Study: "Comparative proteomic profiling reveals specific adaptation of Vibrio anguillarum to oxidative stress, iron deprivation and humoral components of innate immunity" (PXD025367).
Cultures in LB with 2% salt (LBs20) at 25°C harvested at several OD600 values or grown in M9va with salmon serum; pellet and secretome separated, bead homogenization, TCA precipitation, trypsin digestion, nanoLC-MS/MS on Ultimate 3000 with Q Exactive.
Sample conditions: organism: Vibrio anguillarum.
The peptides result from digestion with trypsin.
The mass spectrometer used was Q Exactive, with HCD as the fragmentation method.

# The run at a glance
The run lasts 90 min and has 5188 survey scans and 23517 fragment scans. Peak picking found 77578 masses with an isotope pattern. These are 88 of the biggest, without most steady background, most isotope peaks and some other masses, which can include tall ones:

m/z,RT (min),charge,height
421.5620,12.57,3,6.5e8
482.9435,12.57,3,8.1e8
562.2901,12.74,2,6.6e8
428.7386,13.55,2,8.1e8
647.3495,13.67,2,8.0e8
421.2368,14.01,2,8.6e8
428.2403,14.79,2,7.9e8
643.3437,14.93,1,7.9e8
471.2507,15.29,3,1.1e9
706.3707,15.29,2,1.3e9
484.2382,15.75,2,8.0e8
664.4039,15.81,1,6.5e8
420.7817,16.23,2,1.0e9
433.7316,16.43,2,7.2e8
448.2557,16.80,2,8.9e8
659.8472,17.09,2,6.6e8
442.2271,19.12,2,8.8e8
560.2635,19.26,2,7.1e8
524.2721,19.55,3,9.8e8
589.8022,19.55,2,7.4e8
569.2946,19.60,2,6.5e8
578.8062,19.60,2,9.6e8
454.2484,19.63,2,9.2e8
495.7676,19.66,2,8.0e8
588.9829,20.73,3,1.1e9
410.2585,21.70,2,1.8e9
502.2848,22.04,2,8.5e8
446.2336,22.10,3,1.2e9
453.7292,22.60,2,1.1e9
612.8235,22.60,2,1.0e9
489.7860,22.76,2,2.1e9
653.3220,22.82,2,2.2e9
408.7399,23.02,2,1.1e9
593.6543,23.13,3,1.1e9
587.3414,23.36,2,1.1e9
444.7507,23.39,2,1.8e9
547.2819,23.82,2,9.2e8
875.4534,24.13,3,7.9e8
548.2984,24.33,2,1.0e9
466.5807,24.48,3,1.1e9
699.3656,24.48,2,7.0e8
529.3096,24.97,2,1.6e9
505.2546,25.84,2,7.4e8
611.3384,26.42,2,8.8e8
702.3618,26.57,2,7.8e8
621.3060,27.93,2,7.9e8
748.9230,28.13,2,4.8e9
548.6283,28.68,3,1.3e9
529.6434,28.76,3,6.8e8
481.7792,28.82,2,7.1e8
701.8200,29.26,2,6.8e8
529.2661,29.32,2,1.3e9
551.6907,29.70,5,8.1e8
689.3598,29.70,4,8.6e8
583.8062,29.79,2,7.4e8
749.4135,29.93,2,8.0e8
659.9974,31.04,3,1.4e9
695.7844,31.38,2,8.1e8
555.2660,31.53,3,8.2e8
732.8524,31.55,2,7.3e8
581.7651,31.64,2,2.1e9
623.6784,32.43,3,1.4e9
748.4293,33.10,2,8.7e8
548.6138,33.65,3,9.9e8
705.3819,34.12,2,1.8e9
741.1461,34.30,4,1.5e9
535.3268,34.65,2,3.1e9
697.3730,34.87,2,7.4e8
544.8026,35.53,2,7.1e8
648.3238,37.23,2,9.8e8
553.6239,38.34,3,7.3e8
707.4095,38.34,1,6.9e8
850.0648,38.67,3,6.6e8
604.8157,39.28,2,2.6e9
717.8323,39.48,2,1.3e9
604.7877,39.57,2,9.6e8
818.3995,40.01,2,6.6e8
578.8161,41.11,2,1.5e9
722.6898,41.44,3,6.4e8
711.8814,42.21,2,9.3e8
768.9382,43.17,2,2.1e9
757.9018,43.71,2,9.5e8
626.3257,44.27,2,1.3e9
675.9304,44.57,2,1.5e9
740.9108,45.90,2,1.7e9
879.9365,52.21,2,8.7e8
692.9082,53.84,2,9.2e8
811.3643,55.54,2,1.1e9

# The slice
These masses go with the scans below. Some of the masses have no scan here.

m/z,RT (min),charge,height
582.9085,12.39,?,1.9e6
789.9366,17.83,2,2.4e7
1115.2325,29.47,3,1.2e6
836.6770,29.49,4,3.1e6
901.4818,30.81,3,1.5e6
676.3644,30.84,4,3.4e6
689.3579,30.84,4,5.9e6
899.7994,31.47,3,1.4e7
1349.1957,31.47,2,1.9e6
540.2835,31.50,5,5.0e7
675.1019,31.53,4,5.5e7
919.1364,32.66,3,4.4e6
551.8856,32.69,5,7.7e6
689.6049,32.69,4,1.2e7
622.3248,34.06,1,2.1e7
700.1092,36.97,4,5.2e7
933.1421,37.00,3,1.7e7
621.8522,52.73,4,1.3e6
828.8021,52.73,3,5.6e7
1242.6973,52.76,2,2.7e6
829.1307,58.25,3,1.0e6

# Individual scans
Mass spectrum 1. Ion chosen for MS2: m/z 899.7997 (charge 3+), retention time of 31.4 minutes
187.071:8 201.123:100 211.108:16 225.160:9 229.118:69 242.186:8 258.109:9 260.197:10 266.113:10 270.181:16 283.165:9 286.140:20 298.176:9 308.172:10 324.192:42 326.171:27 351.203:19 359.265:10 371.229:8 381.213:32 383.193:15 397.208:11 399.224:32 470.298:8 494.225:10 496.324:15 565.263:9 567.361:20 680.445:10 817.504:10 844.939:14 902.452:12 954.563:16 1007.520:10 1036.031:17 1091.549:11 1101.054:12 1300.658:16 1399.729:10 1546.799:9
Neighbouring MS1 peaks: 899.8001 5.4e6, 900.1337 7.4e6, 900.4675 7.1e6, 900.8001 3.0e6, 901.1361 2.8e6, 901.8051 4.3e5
Proposed sequence: EVLGVEGPIDAAFVCQDHHIAHVIK
Estimated probability: 0.99
Explained peaks:
187.071 8 int EG
201.123 100 a(2)
211.108 16 b(2)-H2O
225.160 9 n/a
229.118 69 b(2)
242.186 8 y(2)-H2O
258.109 9 int DAA
260.197 10 y(2)
266.113 10 n/a
270.181 16 int VLG
283.165 9 n/a
286.140 20 int GVE
298.176 9 n/a
308.172 10 int AHV
324.192 42 b(3)-H2O
326.171 27 int PID
351.203 19 n/a
359.265 10 y(3)
371.229 8 a(4)
381.213 32 b(4)-H2O
383.193 15 int VEGP
397.208 11 int EGPI
399.224 32 b(4)
470.298 8 n/a
494.225 10 n/a
496.324 15 y(4)
565.263 9 n/a
567.361 20 y(5)
680.445 10 y(6)
817.504 10 y(7)
844.939 14 y(15)^2
902.452 12 y(16)^2
954.563 16 y(8)
1007.520 10 y(18)^2
1036.031 17 y(19)^2
1091.549 11 y(20)-H2O^2
1101.054 12 n/a
1300.658 16 y(11)
1399.729 10 y(12)
1546.799 9 y(13)

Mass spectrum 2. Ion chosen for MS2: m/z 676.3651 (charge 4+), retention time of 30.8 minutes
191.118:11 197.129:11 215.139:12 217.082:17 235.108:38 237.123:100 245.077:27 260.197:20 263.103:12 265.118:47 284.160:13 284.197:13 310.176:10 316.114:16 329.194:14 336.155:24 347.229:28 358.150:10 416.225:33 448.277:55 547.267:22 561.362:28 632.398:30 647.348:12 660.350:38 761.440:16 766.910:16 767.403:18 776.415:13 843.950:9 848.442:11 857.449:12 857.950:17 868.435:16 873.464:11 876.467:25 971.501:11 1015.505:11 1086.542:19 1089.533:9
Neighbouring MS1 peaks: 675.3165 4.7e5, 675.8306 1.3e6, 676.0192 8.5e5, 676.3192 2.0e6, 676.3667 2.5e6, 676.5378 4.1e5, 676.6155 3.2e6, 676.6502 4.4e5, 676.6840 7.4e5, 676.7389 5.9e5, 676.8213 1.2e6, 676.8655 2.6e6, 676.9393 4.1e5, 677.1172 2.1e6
Proposed sequence: LGLYGHYVRPHVGTYLDEAITSIK
Estimated probability: 0.90
Explained peaks:
191.118 11 n/a
197.129 11 n/a
215.139 12 n/a
217.082 17 n/a
235.108 38 n/a
237.123 100 n/a
245.077 27 n/a
260.197 20 y(2)
263.103 12 n/a
265.118 47 n/a
284.160 13 n/a
284.197 13 b(3)
310.176 10 n/a
316.114 16 int DEA
329.194 14 n/a
336.155 24 n/a
347.229 28 y(3)
358.150 10 int YGH
416.225 33 n/a
448.277 55 y(4)
547.267 22 n/a
561.362 28 y(5)
632.398 30 y(6)
647.348 12 b(11)^2
660.350 38 n/a
761.440 16 y(7)
766.910 16 b(14)-H2O^2
767.403 18 b(14)-NH3^2
776.415 13 n/a
843.950 9 n/a
848.442 11 b(15)-H2O^2
857.449 12 b(15)^2
857.950 17 b(15)^2+i
868.435 16 n/a
873.464 11 n/a
876.467 25 y(8)
971.501 11 b(17)^2
1015.505 11 n/a
1086.542 19 n/a
1089.533 9 n/a

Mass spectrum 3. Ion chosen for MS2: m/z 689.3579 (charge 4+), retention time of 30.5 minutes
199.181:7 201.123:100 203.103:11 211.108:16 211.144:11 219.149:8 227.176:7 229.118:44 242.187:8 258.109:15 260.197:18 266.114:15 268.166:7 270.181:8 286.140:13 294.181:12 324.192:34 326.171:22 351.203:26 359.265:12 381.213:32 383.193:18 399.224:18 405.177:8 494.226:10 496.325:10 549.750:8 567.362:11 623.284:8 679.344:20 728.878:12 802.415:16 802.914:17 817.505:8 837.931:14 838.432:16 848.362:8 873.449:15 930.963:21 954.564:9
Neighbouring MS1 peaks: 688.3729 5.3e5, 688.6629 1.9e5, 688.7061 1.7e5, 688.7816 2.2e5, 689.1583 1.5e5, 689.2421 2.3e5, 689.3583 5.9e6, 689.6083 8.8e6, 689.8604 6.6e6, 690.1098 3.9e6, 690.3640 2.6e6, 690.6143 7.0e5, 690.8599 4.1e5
Compared with scan 1, the neutral mass is about 57.03 Da heavier. The peaks in common include scan 1's b(2), b(4), y(2), y(3), y(4), y(5), y(7) and y(8). Moved by the same mass, divided by the ion's charge: that scan's y(15)^2 to 873.449, y(16)^2 to 930.963.
Proposed sequence: EVLGVEGPIDAAFVC(cam)QDHHIAHVIK
Estimated probability: 0.99
Explained peaks:
199.181 7 n/a
201.123 100 a(2)
203.103 11 n/a
211.108 16 b(2)-H2O
211.144 11 int PI
219.149 8 n/a
227.176 7 n/a
229.118 44 b(2)
242.187 8 y(2)-H2O
258.109 15 int DAA
260.197 18 y(2)
266.114 15 n/a
268.166 7 int GPI
270.181 8 int VLG
286.140 13 int GVE
294.181 12 n/a
324.192 34 b(3)-H2O
326.171 22 int PID
351.203 26 n/a
359.265 12 y(3)
381.213 32 b(4)-H2O
383.193 18 int VEGP
399.224 18 b(4)
405.177 8 int DAAF
494.226 10 n/a
496.325 10 y(4)
549.750 8 n/a
567.362 11 y(5)
623.284 8 n/a
679.344 20 y(11)^2
728.878 12 y(12)^2
802.415 16 y(13)^2
802.914 17 y(13)^2+i
817.505 8 y(7)
837.931 14 y(14)^2
838.432 16 y(14)^2+i
848.362 8 n/a
873.449 15 y(15)^2
930.963 21 y(16)^2
954.564 9 y(8)

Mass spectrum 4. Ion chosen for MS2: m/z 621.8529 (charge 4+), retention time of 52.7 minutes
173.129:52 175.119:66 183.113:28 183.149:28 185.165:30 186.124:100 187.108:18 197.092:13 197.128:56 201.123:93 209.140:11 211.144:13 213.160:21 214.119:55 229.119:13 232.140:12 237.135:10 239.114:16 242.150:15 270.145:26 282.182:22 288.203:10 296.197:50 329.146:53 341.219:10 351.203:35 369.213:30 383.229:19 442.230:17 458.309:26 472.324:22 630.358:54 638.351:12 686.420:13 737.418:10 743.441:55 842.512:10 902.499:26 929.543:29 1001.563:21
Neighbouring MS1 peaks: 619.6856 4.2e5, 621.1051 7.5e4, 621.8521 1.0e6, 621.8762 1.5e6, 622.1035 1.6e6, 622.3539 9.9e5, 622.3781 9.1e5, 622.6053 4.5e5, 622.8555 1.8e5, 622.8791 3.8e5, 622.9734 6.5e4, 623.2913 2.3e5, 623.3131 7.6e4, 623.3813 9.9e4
Proposed sequence: NVDLPVVLQGPITHVTDVDAILR
Estimated probability: 0.99
Explained peaks:
173.129 52 n/a
175.119 66 y(1)
183.113 28 n/a
183.149 28 n/a
185.165 30 n/a
186.124 100 a(2)
187.108 18 n/a
197.092 13 b(2)-NH3
197.128 56 n/a
201.123 93 n/a
209.140 11 n/a
211.144 13 n/a
213.160 21 n/a
214.119 55 b(2)
229.119 13 n/a
232.140 12 n/a
237.135 10 n/a
239.114 16 n/a
242.150 15 n/a
270.145 26 n/a
282.182 22 n/a
288.203 10 y(2)
296.197 50 int PVV
329.146 53 b(3)
341.219 10 int VLQ
351.203 35 n/a
369.213 30 int GPIT
383.229 19 n/a
442.230 17 b(4)
458.309 26 n/a
472.324 22 y(4)
630.358 54 n/a
638.351 12 b(6)
686.420 13 y(6)
737.418 10 b(7)
743.441 55 n/a
842.512 10 n/a
902.499 26 y(8)
929.543 29 n/a
1001.563 21 y(9)
Apparently also in the isolation window: ISLSVLGDILGR, charge 2, m/z 621.88; its peaks: 201.123 b(2) | 232.140 y(2) | 458.309 y(4) | 630.358 y(6) | 743.441 y(7) | 842.512 y(8) | 929.543 y(9)

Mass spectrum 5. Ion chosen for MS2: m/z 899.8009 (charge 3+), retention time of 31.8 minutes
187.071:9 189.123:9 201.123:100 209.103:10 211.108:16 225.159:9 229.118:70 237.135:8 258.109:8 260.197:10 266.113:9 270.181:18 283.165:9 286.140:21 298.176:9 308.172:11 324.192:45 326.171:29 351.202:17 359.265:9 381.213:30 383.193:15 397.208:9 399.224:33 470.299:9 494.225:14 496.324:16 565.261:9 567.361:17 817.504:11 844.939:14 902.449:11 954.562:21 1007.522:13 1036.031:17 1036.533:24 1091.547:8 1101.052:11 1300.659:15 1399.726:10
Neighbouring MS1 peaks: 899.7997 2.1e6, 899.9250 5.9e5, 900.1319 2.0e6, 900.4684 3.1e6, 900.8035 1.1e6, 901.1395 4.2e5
The same precursor as scan 1 and at about the same time. Shared peaks include that scan's y(7), y(8), y(11), y(12), y(15)^2, y(16)^2, y(18)^2 and y(19)^2.
Proposed sequence: EVLGVEGPIDAAFVCQDHHIAHVIK
Estimated probability: 0.99
Explained peaks:
187.071 9 int EG
189.123 9 n/a
201.123 100 a(2)
209.103 10 int AH
211.108 16 b(2)-H2O
225.159 9 n/a
229.118 70 b(2)
237.135 8 int HV
258.109 8 int DAA
260.197 10 y(2)
266.113 9 n/a
270.181 18 int VLG
283.165 9 n/a
286.140 21 int GVE
298.176 9 n/a
308.172 11 int AHV
324.192 45 b(3)-H2O
326.171 29 int PID
351.202 17 n/a
359.265 9 y(3)
381.213 30 b(4)-H2O
383.193 15 int VEGP
397.208 9 int EGPI
399.224 33 b(4)
470.299 9 n/a
494.225 14 n/a
496.324 16 y(4)
565.261 9 n/a
567.361 17 y(5)
817.504 11 y(7)
844.939 14 y(15)^2
902.449 11 y(16)^2
954.562 21 y(8)
1007.522 13 y(18)^2
1036.031 17 y(19)^2
1036.533 24 y(19)^2+i
1091.547 8 y(20)-H2O^2
1101.052 11 n/a
1300.659 15 y(11)
1399.726 10 y(12)

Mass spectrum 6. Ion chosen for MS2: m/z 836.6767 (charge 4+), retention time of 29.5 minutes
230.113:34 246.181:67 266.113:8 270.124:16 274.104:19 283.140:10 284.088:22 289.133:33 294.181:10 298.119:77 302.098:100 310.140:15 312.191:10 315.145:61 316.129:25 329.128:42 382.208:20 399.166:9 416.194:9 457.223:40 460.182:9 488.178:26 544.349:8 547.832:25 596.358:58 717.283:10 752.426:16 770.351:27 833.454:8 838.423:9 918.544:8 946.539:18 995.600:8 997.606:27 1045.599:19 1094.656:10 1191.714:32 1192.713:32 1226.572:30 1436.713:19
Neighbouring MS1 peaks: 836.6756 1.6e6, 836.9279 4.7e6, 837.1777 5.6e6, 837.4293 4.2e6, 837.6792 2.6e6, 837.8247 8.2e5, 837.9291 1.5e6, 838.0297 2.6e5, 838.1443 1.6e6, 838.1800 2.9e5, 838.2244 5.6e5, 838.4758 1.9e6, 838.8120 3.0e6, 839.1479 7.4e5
Proposed sequence: DGEWQTPLPAC(cam)KPQGVIC(cam)DPPPKVENAIVK
Estimated probability: 0.90
Explained peaks:
230.113 34 n/a
246.181 67 y(2)
266.113 8 n/a
270.124 16 n/a
274.104 19 a(3)
283.140 10 int PQG
284.088 22 b(3)-H2O
289.133 33 n/a
294.181 10 int TPL-H2O
298.119 77 n/a
302.098 100 b(3)
310.140 15 int DPP
312.191 10 int TPL
315.145 61 n/a
316.129 25 n/a
329.128 42 int PAC(cam)
382.208 20 int PQGV
399.166 9 n/a
416.194 9 int WQT
457.223 40 int PAC(cam)K
460.182 9 a(4)
488.178 26 b(4)
544.349 8 y(5)
547.832 25 y(10)^2
596.358 58 y(11)^2
717.283 10 b(6)
752.426 16 n/a
770.351 27 n/a
833.454 8 n/a
838.423 9 n/a
918.544 8 n/a
946.539 18 n/a
995.600 8 n/a
997.606 27 y(9)
1045.599 19 n/a
1094.656 10 y(10)
1191.714 32 y(11)
1192.713 32 y(11)+i
1226.572 30 n/a
1436.713 19 n/a

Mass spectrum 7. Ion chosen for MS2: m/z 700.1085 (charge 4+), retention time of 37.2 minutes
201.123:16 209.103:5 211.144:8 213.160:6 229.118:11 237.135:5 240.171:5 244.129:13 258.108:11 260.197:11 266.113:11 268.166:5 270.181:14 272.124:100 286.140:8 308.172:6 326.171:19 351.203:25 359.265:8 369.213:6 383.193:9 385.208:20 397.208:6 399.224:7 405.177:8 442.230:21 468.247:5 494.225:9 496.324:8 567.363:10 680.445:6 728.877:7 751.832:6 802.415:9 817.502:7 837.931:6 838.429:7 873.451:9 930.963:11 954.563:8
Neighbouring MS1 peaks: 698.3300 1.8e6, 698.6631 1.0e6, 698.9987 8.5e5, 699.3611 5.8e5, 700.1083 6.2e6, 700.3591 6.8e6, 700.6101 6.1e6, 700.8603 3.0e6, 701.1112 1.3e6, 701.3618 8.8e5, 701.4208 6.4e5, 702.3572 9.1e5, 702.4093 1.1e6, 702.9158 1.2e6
Against scan 3, the neutral mass is about 43.00 Da heavier. The peaks in common include scan 3's y(5), y(7), y(8), y(12)^2, y(13)^2, y(14)^2, y(15)^2 and y(16)^2. Shifted by that mass: that scan's b(2) to 272.124, b(4) to 442.230.
Proposed sequence: (carb)-EVLGVEGPIDAAFVC(cam)QDHHIAHVIK
Estimated probability: 0.90
Explained peaks:
201.123 16 int VE-CO
209.103 5 int AH
211.144 8 int PI
213.160 6 int VL
229.118 11 int VE
237.135 5 int HV
240.171 5 n/a
244.129 13 a(2)
258.108 11 int DAA
260.197 11 y(2)
266.113 11 n/a
268.166 5 int GPI
270.181 14 int VLG
272.124 100 b(2)
286.140 8 int GVE
308.172 6 int AHV
326.171 19 int PID
351.203 25 n/a
359.265 8 y(3)
369.213 6 n/a
383.193 9 int VEGP
385.208 20 b(3)
397.208 6 int EGPI
399.224 7 int LGVE
405.177 8 int DAAF
442.230 21 b(4)
468.247 5 int PIDAA
494.225 9 n/a
496.324 8 y(4)
567.363 10 y(5)
680.445 6 y(6)
728.877 7 y(12)^2
751.832 6 n/a
802.415 9 y(13)^2
817.502 7 y(7)
837.931 6 y(14)^2
838.429 7 y(14)^2+i
873.451 9 y(15)^2
930.963 11 y(16)^2
954.563 8 y(8)

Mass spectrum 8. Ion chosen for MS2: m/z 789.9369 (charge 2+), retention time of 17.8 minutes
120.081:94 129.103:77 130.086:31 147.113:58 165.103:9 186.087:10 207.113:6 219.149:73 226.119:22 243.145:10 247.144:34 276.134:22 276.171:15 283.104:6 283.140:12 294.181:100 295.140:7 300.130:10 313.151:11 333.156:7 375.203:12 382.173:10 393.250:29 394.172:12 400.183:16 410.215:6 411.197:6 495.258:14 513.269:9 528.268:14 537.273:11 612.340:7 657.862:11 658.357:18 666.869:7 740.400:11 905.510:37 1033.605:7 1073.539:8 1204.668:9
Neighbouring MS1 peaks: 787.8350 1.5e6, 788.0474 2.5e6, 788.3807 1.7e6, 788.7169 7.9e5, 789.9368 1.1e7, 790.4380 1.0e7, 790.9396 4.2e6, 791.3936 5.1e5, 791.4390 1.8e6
Proposed sequence: VFQGNKPTNSIVFK
Estimated probability: 0.99
Explained peaks:
120.081 94 imm(F)
129.103 77 y(1)-H2O
130.086 31 y(1)-NH3
147.113 58 y(1)
165.103 9 n/a
186.087 10 int QG
207.113 6 n/a
219.149 73 a(2)
226.119 22 n/a
243.145 10 int NK
247.144 34 b(2)
276.134 22 int FQ
276.171 15 y(2)-H2O
283.104 6 n/a
283.140 12 n/a
294.181 100 y(2)
295.140 7 int PTN-H2O
300.130 10 int QGN
313.151 11 int PTN
333.156 7 int FQG
375.203 12 b(3)
382.173 10 n/a
393.250 29 y(3)
394.172 12 n/a
400.183 16 int PTNS
410.215 6 n/a
411.197 6 n/a
495.258 14 n/a
513.269 9 int PTNSI
528.268 14 b(10)-H2O^2
537.273 11 b(10)^2
612.340 7 int PTNSIV
657.862 11 y(12)-H2O^2
658.357 18 y(12)-NH3^2
666.869 7 y(12)^2
740.400 11 y(13)^2
905.510 37 y(8)
1033.605 7 y(9)
1073.539 8 b(10)
1204.668 9 y(11)

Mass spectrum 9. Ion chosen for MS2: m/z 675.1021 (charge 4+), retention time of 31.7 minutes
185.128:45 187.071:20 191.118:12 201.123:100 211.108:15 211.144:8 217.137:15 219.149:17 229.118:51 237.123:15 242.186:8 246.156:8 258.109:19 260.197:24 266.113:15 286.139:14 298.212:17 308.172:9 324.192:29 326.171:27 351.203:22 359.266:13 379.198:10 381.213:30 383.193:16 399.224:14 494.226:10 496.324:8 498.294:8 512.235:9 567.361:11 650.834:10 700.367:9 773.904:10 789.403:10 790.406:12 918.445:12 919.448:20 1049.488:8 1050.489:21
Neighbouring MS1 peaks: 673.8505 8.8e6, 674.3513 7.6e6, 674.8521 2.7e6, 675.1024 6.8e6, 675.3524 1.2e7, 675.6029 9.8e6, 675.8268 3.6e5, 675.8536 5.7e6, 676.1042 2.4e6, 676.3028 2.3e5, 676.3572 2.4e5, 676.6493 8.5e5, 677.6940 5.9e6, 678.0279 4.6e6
The same neutral mass as scan 5, in a different charge state and at about the same time. Recurring here: scan 5's b(2), b(4), y(2), y(3), y(4) and y(5).
Proposed sequence: EVLGVEGPIDAAFVCQDHHIAHVIK
Estimated probability: 0.90
Explained peaks:
185.128 45 int IA
187.071 20 int EG
191.118 12 n/a
201.123 100 a(2)
211.108 15 b(2)-H2O
211.144 8 int PI
217.137 15 n/a
219.149 17 n/a
229.118 51 b(2)
237.123 15 n/a
242.186 8 y(2)-H2O
246.156 8 n/a
258.109 19 int DAA
260.197 24 y(2)
266.113 15 n/a
286.139 14 int GVE
298.212 17 n/a
308.172 9 int AHV
324.192 29 b(3)-H2O
326.171 27 int PID
351.203 22 n/a
359.266 13 y(3)
379.198 10 n/a
381.213 30 b(4)-H2O
383.193 16 int VEGP
399.224 14 b(4)
494.226 10 n/a
496.324 8 y(4)
498.294 8 b(5)
512.235 9 n/a
567.361 11 y(5)
650.834 10 y(11)^2
700.367 9 y(12)^2
773.904 10 y(13)^2
789.403 10 n/a
790.406 12 n/a
918.445 12 n/a
919.448 20 n/a
1049.488 8 n/a
1050.489 21 n/a

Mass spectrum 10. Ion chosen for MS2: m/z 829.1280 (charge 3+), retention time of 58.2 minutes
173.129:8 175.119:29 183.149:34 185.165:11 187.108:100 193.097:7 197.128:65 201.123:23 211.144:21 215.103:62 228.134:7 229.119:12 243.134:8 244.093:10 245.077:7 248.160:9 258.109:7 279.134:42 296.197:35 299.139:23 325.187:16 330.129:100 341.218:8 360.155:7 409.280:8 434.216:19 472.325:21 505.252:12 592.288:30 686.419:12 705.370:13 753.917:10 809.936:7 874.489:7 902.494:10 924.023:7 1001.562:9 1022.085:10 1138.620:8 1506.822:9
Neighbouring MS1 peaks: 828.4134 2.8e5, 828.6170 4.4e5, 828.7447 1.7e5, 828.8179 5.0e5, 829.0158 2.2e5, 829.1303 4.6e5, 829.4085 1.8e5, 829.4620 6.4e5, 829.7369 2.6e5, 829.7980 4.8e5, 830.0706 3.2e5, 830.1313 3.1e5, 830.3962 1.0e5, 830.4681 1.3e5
Relative to scan 4, this peptide measures about 0.98 Da heavier. Recurring here: scan 4's y(1), y(4), y(6), y(8) and y(9). Shifted by that mass: that scan's b(2) to 215.103, b(3) to 330.129.
Proposed sequence: N(deam)VDLPVVLQGPITHVTDVDAILR
Estimated probability: 0.95
Explained peaks:
173.129 8 int VT-CO
175.119 29 y(1)
183.149 34 int LP-CO
185.165 11 n/a
187.108 100 a(2)
193.097 7 n/a
197.128 65 int PV
201.123 23 int VT
211.144 21 int LP
215.103 62 b(2)
228.134 7 n/a
229.119 12 int DL
243.134 8 n/a
244.093 10 n/a
245.077 7 n/a
248.160 9 n/a
258.109 7 n/a
279.134 42 n/a
296.197 35 int PVV
299.139 23 n/a
325.187 16 n/a
330.129 100 b(3)
341.218 8 int VLQ
360.155 7 n/a
409.280 8 int LPVV
434.216 19 n/a
472.325 21 y(4)
505.252 12 n/a
592.288 30 n/a
686.419 12 y(6)
705.370 13 n/a
753.917 10 y(14)^2
809.936 7 n/a
874.489 7 y(16)^2
902.494 10 y(8)
924.023 7 y(17)^2
1001.562 9 y(9)
1022.085 10 y(19)^2
1138.620 8 y(10)
1506.822 9 y(14)

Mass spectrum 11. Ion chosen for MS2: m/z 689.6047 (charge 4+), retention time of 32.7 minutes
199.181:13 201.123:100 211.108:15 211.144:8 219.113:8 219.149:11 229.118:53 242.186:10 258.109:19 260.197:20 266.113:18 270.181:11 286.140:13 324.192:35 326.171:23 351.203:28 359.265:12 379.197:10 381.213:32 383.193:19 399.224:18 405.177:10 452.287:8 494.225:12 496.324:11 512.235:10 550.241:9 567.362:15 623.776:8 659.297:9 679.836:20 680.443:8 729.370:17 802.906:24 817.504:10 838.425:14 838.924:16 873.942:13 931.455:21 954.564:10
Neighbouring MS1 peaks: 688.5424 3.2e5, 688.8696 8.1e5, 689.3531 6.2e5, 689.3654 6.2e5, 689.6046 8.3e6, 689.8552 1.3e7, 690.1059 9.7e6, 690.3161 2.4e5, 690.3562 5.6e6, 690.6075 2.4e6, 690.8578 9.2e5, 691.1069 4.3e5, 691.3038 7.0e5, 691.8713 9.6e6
Compared with scan 3, the neutral mass is about 0.99 Da heavier. Shared peaks include that scan's b(2), b(4), y(2), y(3), y(4), y(5), y(7) and y(8). Moved by the same mass, divided by the ion's charge: scan 3's y(11)^2 to 679.836, y(12)^2 to 729.370, y(13)^2 to 802.906, y(14)^2 to 838.425, y(15)^2 to 873.942.
Proposed sequence: EVLGVEGPIDAAFVC(cam)Q(deam)DHHIAHVIK
Estimated probability: 0.95
Explained peaks:
199.181 13 n/a
201.123 100 a(2)
211.108 15 b(2)-H2O
211.144 8 int PI
219.113 8 int AF
219.149 11 n/a
229.118 53 b(2)
242.186 10 y(2)-H2O
258.109 19 int DAA
260.197 20 y(2)
266.113 18 n/a
270.181 11 int VLG
286.140 13 int GVE
324.192 35 b(3)-H2O
326.171 23 int PID
351.203 28 n/a
359.265 12 y(3)
379.197 10 n/a
381.213 32 b(4)-H2O
383.193 19 int VEGP
399.224 18 b(4)
405.177 10 int DAAF
452.287 8 n/a
494.225 12 n/a
496.324 11 y(4)
512.235 10 n/a
550.241 9 n/a
567.362 15 y(5)
623.776 8 n/a
659.297 9 n/a
679.836 20 y(11)^2
680.443 8 y(6)
729.370 17 y(12)^2
802.906 24 y(13)^2
817.504 10 y(7)
838.425 14 y(14)^2
838.924 16 y(14)^2+i
873.942 13 y(15)^2
931.455 21 y(16)^2
954.564 10 y(8)

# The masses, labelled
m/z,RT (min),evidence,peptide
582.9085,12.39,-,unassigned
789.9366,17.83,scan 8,VFQGNKPTNSIVFK
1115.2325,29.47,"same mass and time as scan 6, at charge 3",DGEWQTPLPAC(cam)KPQGVIC(cam)DPPPKVENAIVK
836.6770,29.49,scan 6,DGEWQTPLPAC(cam)KPQGVIC(cam)DPPPKVENAIVK
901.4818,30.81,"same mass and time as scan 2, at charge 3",LGLYGHYVRPHVGTYLDEAITSIK
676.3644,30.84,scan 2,LGLYGHYVRPHVGTYLDEAITSIK
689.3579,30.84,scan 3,EVLGVEGPIDAAFVC(cam)QDHHIAHVIK
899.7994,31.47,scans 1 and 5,EVLGVEGPIDAAFVCQDHHIAHVIK
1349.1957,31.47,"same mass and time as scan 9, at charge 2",EVLGVEGPIDAAFVCQDHHIAHVIK
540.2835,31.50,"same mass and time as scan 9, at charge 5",EVLGVEGPIDAAFVCQDHHIAHVIK
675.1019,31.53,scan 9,EVLGVEGPIDAAFVCQDHHIAHVIK
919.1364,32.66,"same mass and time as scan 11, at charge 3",EVLGVEGPIDAAFVC(cam)Q(deam)DHHIAHVIK
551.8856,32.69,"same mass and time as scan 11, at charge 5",EVLGVEGPIDAAFVC(cam)Q(deam)DHHIAHVIK
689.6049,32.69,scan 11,EVLGVEGPIDAAFVC(cam)Q(deam)DHHIAHVIK
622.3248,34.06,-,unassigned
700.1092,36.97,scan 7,(carb)-EVLGVEGPIDAAFVC(cam)QDHHIAHVIK
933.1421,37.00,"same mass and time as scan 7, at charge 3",(carb)-EVLGVEGPIDAAFVC(cam)QDHHIAHVIK
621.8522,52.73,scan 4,NVDLPVVLQGPITHVTDVDAILR
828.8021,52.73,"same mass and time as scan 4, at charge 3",NVDLPVVLQGPITHVTDVDAILR
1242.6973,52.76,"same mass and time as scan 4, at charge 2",NVDLPVVLQGPITHVTDVDAILR
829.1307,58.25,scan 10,N(deam)VDLPVVLQGPITHVTDVDAILR